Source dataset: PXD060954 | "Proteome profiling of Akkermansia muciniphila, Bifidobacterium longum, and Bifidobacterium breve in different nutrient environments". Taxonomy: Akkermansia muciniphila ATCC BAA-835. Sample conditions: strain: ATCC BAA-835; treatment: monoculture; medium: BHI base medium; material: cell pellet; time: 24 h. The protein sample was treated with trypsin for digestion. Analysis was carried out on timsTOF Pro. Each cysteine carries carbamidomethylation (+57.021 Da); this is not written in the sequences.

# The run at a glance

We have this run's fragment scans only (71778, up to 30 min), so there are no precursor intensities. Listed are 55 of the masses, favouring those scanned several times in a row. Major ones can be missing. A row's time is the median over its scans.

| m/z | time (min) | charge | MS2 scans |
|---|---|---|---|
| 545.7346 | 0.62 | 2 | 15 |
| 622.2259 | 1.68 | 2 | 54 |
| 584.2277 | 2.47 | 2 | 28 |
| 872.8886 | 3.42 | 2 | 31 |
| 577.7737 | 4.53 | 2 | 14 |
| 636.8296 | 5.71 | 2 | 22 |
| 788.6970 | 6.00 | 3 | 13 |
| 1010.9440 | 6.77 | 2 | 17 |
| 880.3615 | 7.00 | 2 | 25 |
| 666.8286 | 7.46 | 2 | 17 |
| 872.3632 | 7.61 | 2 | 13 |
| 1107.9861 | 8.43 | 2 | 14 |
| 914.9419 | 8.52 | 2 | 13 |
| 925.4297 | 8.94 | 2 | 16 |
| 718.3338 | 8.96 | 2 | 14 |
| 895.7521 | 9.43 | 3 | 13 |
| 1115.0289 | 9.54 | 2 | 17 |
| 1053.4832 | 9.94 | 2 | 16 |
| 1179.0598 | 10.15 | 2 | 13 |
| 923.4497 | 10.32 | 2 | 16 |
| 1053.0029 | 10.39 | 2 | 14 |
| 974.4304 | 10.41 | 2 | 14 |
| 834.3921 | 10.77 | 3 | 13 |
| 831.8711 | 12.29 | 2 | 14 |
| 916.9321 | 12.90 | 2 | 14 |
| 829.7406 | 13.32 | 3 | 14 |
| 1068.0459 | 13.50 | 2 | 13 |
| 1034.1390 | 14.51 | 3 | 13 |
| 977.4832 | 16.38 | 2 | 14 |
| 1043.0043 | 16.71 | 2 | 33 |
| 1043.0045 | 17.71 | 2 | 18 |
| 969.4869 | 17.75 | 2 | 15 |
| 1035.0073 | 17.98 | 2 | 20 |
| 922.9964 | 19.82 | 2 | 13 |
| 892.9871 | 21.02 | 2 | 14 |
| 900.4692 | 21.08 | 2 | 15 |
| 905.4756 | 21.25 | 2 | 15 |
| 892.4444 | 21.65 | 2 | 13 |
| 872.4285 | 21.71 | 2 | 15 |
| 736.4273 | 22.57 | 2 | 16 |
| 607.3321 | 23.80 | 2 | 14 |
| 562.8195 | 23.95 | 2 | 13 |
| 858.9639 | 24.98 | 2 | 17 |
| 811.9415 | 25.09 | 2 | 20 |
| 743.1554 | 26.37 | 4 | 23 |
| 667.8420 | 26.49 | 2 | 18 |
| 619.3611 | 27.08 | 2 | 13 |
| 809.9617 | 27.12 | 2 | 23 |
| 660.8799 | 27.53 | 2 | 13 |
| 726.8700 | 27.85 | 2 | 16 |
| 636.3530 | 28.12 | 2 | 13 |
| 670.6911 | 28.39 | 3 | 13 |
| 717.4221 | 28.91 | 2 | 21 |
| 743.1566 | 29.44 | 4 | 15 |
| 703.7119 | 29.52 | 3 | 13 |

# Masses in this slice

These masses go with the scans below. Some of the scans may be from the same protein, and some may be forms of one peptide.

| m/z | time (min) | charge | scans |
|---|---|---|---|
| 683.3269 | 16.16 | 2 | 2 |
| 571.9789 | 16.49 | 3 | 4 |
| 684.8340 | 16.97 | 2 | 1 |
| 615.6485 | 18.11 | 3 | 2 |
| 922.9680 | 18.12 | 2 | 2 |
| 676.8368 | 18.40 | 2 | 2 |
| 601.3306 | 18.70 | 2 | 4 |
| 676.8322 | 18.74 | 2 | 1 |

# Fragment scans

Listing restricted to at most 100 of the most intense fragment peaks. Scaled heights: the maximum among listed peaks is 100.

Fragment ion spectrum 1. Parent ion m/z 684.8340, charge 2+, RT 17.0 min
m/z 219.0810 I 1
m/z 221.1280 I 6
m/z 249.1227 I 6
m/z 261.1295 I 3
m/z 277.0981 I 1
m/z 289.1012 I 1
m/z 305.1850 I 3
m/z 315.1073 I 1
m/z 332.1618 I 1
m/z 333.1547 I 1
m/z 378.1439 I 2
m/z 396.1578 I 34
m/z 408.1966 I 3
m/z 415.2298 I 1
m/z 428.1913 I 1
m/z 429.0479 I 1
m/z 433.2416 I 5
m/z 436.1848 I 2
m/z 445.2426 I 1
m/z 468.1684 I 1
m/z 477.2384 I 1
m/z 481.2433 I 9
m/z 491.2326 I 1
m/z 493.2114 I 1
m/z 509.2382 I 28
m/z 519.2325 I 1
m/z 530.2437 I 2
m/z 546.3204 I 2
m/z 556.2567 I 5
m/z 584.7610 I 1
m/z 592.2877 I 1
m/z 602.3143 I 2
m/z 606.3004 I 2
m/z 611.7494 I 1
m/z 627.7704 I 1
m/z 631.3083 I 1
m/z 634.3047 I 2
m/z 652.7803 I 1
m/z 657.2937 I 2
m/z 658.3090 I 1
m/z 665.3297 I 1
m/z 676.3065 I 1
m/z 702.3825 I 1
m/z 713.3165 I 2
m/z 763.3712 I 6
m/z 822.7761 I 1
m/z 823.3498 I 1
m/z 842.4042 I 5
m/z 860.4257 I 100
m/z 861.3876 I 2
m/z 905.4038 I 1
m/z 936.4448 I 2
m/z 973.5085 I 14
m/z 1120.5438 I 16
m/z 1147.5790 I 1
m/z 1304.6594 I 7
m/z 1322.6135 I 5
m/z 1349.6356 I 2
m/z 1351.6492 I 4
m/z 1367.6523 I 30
Assigned peaks: 221.1280 a2 | 249.1227 b2 | 305.1850 y3 | 332.1618 b3-CH4SO | 378.1439 b3-H2O | 396.1578 b3 | 408.1966 int(FM[+15.9949]I) | 415.2298 y4-H2O | 428.1913 int(IPGC) | 433.2416 y4 | 445.2426 b4-CH4SO | 481.2433 a4 | 491.2326 b4-H2O | 509.2382 b4 | 546.3204 y5 | 556.2567 int(PGCIQ) | 602.3143 y11-CH4SO++ | 606.3004 b5 | 634.3047 y11++ | 763.3712 y7 | 823.3498 b7 | 842.4042 y8-H2O | 860.4257 y8 | 936.4448 b8 | 973.5085 y9 | 1120.5438 y10
Plausible peptides:
1) TFM[+15.9949]IPGCIQTGK: 99%

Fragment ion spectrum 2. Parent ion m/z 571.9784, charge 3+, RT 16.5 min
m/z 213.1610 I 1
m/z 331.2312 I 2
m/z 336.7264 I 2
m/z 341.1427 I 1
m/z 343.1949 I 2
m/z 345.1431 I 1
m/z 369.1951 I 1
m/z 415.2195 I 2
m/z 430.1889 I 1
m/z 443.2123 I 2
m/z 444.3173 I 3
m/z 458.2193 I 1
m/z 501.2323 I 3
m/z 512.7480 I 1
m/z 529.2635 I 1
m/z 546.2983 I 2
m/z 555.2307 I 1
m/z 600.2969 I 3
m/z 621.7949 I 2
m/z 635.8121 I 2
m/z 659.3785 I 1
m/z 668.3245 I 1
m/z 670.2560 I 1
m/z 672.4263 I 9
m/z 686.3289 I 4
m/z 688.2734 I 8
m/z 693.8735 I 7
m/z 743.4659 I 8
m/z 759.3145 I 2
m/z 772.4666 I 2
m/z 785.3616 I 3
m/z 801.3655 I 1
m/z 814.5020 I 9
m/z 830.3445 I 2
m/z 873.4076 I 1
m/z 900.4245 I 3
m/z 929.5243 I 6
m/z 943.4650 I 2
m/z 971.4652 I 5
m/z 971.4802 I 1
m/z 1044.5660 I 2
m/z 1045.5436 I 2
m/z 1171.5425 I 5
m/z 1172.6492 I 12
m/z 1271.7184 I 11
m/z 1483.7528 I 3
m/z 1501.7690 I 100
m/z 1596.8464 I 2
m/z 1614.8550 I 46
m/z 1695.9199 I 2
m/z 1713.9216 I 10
Assigned peaks: 213.1610 b2 | 693.8735 y11++ | 1483.7528 y12-H2O | 1501.7690 y12 | 1596.8464 y13-H2O | 1614.8550 y13 | 1713.9216 p
Plausible peptides:
1) VLDVFPVEQRDQIR: 60%
2) other: 40%
Further peaks fit a co-eluting peptide: VLDDVKDNAAVEIAIK, 3+, precursor 571.65. Ions: 331.2312 y3 | 443.2123 b4 | 444.3173 y4 | 672.4263 y6 | 743.4659 y7 | 814.5020 y8

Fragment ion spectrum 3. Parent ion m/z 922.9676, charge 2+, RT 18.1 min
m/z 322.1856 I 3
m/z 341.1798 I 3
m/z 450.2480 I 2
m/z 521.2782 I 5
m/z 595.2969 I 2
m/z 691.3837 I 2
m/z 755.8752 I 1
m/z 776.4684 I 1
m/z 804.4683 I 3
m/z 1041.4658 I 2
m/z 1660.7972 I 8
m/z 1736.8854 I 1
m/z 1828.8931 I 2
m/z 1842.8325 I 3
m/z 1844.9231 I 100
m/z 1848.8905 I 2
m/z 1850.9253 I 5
Assigned peaks: 322.1856 b3 | 450.2480 b4 | 521.2782 b5 | 595.2969 y4 | 691.3837 b7 | 776.4684 a8 | 804.4683 b8 | 1041.4658 y8 | 1660.7972 y14 | 1844.9231 p
Plausible peptides:
1) ALHQAGLITTEDCIFR: 90%

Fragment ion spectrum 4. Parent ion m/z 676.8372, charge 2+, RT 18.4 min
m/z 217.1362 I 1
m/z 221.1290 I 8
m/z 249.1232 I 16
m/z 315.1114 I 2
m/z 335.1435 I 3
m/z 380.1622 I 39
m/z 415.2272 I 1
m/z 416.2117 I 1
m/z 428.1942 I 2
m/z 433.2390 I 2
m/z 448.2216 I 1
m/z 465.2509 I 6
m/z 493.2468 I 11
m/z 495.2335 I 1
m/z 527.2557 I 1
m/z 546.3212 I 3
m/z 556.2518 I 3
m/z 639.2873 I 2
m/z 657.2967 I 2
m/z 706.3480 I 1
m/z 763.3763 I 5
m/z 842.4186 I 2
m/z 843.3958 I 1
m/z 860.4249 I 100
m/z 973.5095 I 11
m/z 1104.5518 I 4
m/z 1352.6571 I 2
Relative to scan 1, the neutral mass is about 15.99 Da lighter. Recurring here: that scan's b2, y4, y5, y7, y8 and y9. Moved by the same mass: that scan's b3 to 380.1622, b4 to 493.2468, y10 to 1104.5518.
Assigned peaks: 221.1290 a2 | 249.1232 b2 | 315.1114 int(PGC) | 380.1622 b3 | 415.2272 y4-H2O | 416.2117 y4-NH3 | 428.1942 int(IPGC) | 433.2390 y4 | 465.2509 a4 | 493.2468 b4 | 546.3212 y5 | 556.2518 int(PGCIQ) | 657.2967 int(PGCIQT) | 706.3480 y6 | 763.3763 y7 | 842.4186 y8-H2O | 843.3958 y8-NH3 | 860.4249 y8 | 973.5095 y9 | 1104.5518 y10 | 1352.6571 p
Plausible peptides:
1) TFMIPGCIQTGK: 99%

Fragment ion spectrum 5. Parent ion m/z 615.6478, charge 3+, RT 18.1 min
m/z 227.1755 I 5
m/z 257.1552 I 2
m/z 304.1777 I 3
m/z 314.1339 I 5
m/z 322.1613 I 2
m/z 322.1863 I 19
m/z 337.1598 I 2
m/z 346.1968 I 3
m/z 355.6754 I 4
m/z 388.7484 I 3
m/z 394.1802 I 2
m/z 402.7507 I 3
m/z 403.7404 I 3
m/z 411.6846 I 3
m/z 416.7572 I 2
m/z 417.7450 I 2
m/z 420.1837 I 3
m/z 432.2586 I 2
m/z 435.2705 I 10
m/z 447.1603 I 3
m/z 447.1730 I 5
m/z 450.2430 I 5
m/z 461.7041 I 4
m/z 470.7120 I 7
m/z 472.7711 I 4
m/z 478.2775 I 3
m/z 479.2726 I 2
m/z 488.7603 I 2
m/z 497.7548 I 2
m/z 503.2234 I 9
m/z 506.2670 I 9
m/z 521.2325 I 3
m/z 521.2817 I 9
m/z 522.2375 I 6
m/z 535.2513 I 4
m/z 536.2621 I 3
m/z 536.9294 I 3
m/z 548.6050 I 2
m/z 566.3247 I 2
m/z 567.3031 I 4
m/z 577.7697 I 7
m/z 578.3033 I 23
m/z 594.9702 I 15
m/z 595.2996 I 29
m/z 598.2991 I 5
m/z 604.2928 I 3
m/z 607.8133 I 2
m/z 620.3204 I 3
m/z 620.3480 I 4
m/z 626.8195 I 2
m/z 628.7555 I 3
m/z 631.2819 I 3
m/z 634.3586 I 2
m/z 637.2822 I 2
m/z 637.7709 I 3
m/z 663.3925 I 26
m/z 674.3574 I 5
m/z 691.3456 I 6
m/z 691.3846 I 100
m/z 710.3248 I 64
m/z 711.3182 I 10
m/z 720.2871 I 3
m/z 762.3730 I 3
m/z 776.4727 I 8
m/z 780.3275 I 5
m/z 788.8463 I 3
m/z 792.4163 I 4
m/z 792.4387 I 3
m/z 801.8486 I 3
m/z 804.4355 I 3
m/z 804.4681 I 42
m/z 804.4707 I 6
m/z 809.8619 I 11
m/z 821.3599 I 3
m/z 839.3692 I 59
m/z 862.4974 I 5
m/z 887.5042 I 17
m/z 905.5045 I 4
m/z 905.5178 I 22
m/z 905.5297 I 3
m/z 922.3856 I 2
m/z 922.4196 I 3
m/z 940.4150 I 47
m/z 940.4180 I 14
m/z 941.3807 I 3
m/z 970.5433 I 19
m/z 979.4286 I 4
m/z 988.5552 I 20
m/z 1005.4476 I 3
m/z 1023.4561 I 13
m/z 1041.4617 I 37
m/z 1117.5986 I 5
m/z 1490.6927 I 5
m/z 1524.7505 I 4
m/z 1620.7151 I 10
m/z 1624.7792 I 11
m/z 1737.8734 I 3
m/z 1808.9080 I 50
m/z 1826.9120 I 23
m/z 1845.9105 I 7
Same neutral mass as scan 3, in a different charge state and at about the same time. Recurring here: scan 3's b3, b4, b5, b7, b8, y4 and y8.
Assigned peaks: 227.1755 int(LI) | 304.1777 b3-H2O | 322.1863 b3 | 337.1598 int(HQA) | 346.1968 b7++ | 394.1802 int(HQAG) | 420.1837 y6++ | 435.2705 y3 | 447.1730 int(TTED) | 450.2430 b4 | 461.7041 y7-H2O++ | 470.7120 y7++ | 521.2325 y8++ | 521.2817 b5 | 578.3033 b6 | 595.2996 y4 | 663.3925 a7 | 674.3574 b7-NH3 | 691.3846 b7 | 710.3248 y5 | 762.3730 b14++ | 776.4727 a8 | 804.4707 b8 | 821.3599 y6-H2O | 839.3692 y6 | 887.5042 b9-H2O | 905.5178 b9 | 940.4180 y7 | 988.5552 b10-H2O | 1023.4561 y8-H2O | 1041.4617 y8 | 1117.5986 b11-H2O
Plausible peptides:
1) ALHQAGLITTEDCIFR: 99%

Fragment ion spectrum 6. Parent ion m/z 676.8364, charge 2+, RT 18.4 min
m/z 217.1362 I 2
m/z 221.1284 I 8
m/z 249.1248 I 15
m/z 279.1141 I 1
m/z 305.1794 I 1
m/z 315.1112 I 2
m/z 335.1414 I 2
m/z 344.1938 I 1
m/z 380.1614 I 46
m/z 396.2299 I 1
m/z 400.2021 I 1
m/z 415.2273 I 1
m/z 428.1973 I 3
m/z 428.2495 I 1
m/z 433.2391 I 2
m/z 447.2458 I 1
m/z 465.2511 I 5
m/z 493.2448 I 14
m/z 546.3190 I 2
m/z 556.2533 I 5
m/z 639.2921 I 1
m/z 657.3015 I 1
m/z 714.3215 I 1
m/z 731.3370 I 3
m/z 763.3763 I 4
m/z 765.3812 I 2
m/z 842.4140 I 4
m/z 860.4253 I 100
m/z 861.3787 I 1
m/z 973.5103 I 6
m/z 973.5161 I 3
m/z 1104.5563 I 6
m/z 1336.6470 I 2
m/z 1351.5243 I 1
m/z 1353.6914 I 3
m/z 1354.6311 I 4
Same precursor as scan 4 and at about the same time. The peaks in common include that scan's b3, b4, y4, y5, y7, y8, y9 and y10.
Assigned peaks: 221.1284 a2 | 249.1248 b2 | 279.1141 int(FM) | 305.1794 y3 | 315.1112 int(PGC) | 380.1614 b3 | 415.2273 y4-H2O | 428.1973 int(IPGC) | 433.2391 y4 | 465.2511 a4 | 493.2448 b4 | 546.3190 y5 | 556.2533 int(PGCIQ) | 657.3015 int(PGCIQT) | 763.3763 y7 | 842.4140 y8-H2O | 860.4253 y8 | 973.5161 y9 | 1104.5563 y10
Plausible peptides:
1) TFMIPGCIQTGK: 99%

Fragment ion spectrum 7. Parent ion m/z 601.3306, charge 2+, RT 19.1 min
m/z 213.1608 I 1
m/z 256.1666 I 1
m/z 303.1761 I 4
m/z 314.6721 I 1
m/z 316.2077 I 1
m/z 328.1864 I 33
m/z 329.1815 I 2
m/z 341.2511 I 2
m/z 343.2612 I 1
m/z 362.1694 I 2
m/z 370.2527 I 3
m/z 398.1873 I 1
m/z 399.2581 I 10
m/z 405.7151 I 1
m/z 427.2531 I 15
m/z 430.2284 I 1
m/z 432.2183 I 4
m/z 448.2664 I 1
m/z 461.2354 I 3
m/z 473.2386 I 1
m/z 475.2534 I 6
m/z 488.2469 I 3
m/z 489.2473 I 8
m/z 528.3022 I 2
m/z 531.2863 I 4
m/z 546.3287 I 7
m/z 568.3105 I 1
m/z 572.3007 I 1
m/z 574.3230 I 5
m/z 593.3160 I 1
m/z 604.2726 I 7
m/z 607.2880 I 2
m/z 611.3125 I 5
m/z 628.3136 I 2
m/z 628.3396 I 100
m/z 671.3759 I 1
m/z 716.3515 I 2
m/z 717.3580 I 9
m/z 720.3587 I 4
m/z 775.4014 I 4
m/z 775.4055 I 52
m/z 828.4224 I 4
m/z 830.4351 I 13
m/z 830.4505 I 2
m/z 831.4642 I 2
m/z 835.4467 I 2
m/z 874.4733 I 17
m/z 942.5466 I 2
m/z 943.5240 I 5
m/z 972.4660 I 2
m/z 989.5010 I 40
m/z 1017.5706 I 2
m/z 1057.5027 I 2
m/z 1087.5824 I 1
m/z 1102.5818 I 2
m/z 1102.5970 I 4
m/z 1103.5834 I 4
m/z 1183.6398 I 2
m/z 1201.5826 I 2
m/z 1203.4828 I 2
Assigned peaks: 213.1608 b2 | 303.1761 y2 | 314.6721 y5++ | 328.1864 b3 | 362.1694 int(DVF) | 399.2581 a4 | 427.2531 b4 | 432.2183 y3 | 473.2386 int(FPVE) | 475.2534 int(LDVF) | 531.2863 y4 | 546.3287 a5 | 574.3230 b5 | 611.3125 y5-NH3 | 628.3396 y5 | 671.3759 b6 | 775.4055 y6 | 874.4733 y7 | 972.4660 y8-NH3 | 989.5010 y8 | 1102.5818 y9
Plausible peptides:
1) VLDVFPVEQR: 99%

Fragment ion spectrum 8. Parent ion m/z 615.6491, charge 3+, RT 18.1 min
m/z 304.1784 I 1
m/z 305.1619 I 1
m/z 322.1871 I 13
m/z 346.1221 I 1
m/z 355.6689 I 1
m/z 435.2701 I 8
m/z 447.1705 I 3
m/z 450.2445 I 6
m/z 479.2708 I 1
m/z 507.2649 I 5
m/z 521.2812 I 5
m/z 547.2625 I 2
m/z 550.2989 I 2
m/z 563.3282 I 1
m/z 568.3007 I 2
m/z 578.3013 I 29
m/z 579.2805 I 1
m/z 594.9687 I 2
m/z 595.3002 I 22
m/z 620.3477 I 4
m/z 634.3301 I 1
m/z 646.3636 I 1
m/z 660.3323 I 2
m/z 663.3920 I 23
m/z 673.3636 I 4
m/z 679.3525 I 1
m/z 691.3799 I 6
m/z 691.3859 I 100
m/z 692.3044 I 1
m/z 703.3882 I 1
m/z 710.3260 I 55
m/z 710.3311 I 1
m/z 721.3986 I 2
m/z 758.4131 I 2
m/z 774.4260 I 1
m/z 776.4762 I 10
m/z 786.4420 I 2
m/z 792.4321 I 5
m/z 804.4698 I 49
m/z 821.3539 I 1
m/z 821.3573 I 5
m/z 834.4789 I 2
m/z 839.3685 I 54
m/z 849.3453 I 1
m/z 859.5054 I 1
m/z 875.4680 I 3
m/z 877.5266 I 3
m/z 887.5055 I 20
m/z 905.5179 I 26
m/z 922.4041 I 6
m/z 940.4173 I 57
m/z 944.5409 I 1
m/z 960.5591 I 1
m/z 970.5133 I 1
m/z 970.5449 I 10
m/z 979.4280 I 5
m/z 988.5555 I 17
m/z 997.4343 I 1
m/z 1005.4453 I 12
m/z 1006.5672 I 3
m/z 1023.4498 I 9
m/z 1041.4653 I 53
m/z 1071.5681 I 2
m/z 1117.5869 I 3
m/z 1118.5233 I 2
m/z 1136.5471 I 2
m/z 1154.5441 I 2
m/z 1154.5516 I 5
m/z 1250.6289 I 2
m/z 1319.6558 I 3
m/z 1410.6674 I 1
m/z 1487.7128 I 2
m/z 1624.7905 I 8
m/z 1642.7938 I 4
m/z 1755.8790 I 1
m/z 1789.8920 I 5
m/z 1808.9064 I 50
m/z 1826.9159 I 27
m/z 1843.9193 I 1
Same precursor as scan 5 and at about the same time. Recurring here: that scan's b8, b9, y3, y4, y5, y6, y7 and y8.
Assigned peaks: 304.1784 b3-H2O | 305.1619 y2-NH3 | 322.1871 b3 | 346.1221 int(TED) | 355.6689 y5++ | 435.2701 y3 | 447.1705 int(TTED) | 450.2445 b4 | 521.2812 b5 | 568.3007 b11++ | 578.3013 b6 | 595.3002 y4 | 663.3920 a7 | 691.3859 b7 | 710.3311 y5 | 776.4762 a8 | 804.4698 b8 | 821.3573 y6-H2O | 839.3685 y6 | 877.5266 a9 | 887.5055 b9-H2O | 905.5179 b9 | 922.4041 y7-H2O | 940.4173 y7 | 988.5555 b10-H2O | 1006.5672 b10 | 1023.4498 y8-H2O | 1041.4653 y8 | 1117.5869 b11-H2O | 1136.5471 y9-H2O | 1154.5516 y9 | 1250.6289 b12 | 1410.6674 b13 | 1642.7938 y14-H2O | 1755.8790 y15-H2O
Plausible peptides:
1) ALHQAGLITTEDCIFR: 99%

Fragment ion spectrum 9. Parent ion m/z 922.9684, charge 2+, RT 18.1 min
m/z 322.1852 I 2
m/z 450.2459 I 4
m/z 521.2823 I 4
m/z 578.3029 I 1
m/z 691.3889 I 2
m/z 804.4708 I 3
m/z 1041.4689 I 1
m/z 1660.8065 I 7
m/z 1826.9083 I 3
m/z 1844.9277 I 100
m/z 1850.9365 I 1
The same neutral mass as scan 5, at another charge and at about the same time. Recurring here: scan 5's b3, b4, b5, b6, b7, b8 and y8.
Assigned peaks: 322.1852 b3 | 450.2459 b4 | 521.2823 b5 | 578.3029 b6 | 691.3889 b7 | 804.4708 b8 | 1041.4689 y8 | 1660.8065 y14 | 1844.9277 p
Plausible peptides:
1) ALHQAGLITTEDCIFR: 90%

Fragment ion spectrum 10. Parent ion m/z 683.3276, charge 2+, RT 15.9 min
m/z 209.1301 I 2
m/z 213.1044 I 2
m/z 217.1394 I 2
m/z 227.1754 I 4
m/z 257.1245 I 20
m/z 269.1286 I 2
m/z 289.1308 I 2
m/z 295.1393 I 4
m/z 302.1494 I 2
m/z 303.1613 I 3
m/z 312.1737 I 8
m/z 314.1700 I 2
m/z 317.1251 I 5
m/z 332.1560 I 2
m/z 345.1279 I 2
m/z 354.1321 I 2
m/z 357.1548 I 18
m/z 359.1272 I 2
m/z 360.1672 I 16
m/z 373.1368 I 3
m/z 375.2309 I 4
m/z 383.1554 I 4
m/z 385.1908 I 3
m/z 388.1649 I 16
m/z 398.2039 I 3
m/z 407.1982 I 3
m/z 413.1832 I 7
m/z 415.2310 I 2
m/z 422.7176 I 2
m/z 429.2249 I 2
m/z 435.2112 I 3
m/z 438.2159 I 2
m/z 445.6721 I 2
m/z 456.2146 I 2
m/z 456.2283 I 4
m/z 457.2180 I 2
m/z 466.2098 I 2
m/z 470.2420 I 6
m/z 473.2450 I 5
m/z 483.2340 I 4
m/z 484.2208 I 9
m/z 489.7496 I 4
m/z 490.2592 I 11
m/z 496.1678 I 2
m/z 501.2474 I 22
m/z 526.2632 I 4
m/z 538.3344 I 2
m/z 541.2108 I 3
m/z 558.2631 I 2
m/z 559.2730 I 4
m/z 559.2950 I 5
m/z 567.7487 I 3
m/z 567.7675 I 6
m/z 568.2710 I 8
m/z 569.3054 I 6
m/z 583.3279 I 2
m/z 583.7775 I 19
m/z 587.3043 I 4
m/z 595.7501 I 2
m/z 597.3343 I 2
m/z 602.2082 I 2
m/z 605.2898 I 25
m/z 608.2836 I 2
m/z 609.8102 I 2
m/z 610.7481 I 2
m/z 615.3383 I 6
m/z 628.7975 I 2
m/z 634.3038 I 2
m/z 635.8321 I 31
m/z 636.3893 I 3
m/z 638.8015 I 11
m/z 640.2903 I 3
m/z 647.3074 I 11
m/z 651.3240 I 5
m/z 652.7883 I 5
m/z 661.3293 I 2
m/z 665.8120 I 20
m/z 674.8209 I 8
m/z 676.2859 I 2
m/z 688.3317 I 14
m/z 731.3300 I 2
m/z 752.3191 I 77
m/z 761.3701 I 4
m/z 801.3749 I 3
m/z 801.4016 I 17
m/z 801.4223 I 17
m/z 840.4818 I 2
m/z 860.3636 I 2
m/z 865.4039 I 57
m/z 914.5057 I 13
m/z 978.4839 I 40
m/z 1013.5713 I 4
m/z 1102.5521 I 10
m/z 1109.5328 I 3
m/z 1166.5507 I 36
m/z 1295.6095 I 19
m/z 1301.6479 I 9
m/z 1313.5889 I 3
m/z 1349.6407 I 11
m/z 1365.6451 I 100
Assigned peaks: 227.1754 int(IL) | 257.1245 b3 | 317.1251 int(QGM) | 360.1672 a4 | 375.2309 y3 | 388.1649 b4 | 483.2340 b5-H2O | 484.2208 b5-NH3 | 489.7496 y8++ | 490.2592 y4 | 501.2474 b5 | 583.7775 y10++ | 605.2898 y5 | 638.8015 y11-H2O++ | 651.3240 p-CH4SO++ | 674.8209 p-NH3++ | 752.3191 y6 | 761.3701 b7 | 865.4039 y7 | 978.4839 y8 | 1102.5521 y10-CH4SO | 1109.5328 y9 | 1166.5507 y10 | 1365.6451 p
Plausible peptides:
1) AQGMILM[+15.9949]DDSLR: 99%

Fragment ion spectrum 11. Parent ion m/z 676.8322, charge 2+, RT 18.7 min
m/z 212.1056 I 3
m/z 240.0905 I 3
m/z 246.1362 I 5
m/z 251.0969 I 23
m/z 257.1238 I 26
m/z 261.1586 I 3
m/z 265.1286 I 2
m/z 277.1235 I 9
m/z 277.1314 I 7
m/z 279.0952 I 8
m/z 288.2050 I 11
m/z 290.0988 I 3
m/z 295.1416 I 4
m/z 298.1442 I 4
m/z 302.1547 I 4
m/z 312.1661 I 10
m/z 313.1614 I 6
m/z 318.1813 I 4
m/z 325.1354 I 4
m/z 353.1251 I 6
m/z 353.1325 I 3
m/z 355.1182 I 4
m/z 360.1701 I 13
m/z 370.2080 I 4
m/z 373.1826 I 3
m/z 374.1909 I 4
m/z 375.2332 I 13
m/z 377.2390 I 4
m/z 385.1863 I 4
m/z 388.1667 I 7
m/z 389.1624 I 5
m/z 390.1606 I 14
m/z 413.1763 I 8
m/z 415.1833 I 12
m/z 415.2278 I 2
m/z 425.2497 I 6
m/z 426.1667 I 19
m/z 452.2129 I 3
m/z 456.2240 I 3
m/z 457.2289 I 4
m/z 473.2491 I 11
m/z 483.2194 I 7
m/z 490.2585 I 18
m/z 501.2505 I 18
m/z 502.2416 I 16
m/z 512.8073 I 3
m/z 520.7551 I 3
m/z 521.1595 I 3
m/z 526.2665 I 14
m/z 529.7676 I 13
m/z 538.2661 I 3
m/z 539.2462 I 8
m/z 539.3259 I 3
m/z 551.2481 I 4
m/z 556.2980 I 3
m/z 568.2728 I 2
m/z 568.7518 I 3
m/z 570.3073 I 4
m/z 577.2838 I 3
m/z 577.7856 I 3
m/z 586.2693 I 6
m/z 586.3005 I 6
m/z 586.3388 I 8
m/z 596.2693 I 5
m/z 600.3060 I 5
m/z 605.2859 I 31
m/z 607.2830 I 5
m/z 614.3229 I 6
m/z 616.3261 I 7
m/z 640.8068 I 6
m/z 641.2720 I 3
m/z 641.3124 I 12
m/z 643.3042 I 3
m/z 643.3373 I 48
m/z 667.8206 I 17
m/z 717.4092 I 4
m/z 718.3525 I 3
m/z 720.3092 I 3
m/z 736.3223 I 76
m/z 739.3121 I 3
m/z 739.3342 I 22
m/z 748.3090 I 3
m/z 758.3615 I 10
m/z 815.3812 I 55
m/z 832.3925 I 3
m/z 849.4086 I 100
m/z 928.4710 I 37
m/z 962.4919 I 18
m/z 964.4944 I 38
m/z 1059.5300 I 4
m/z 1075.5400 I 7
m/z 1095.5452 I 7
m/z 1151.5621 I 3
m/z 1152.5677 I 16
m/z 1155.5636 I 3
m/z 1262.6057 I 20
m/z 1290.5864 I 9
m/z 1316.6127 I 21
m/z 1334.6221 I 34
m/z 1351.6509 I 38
Assigned peaks: 257.1238 b3 | 288.2050 y2 | 360.1701 a4 | 375.2332 y3 | 388.1667 b4 | 473.2491 a5 | 490.2585 y4 | 501.2505 b5 | 538.2661 y9-H2O++ | 586.3388 a6 | 605.2859 y5 | 614.3229 b6 | 736.3223 y6 | 832.3925 y7-NH3 | 849.4086 y7 | 962.4919 y8 | 1075.5400 y9-H2O
Plausible peptides:
1) AQGMILMDDSLR selected as M+3: 99%

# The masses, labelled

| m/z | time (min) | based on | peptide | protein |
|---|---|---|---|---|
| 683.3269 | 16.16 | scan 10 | AQGMILM[+15.9949]DDSLR | Twitching motility protein (B2ULW5) |
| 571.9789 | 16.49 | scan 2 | VLDVFPVEQRDQIR (uncertain) | Twitching motility protein (B2ULW5), if the peptide is right |
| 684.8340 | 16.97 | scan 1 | TFM[+15.9949]IPGCIQTGK | Twitching motility protein (B2ULW5) |
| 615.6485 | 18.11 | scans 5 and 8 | ALHQAGLITTEDCIFR | Twitching motility protein (B2ULW5) |
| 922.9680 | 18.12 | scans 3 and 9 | ALHQAGLITTEDCIFR | Twitching motility protein (B2ULW5) |
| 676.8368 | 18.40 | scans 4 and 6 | TFMIPGCIQTGK | Twitching motility protein (B2ULW5) |
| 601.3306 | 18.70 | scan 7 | VLDVFPVEQR | Twitching motility protein (B2ULW5) |
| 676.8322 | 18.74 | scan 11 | AQGMILMDDSLR selected as M+3 | Twitching motility protein (B2ULW5) |

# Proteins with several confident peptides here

- Scans 1, 3, 4, 5, 6, 7, 8, 9, 10 and 11: 4 peptides of Twitching motility protein (Amuc_0165, B2ULW5). These scans cover residues 248-257 and 307-346 of its 360 residues. Scan 2 may belong here too.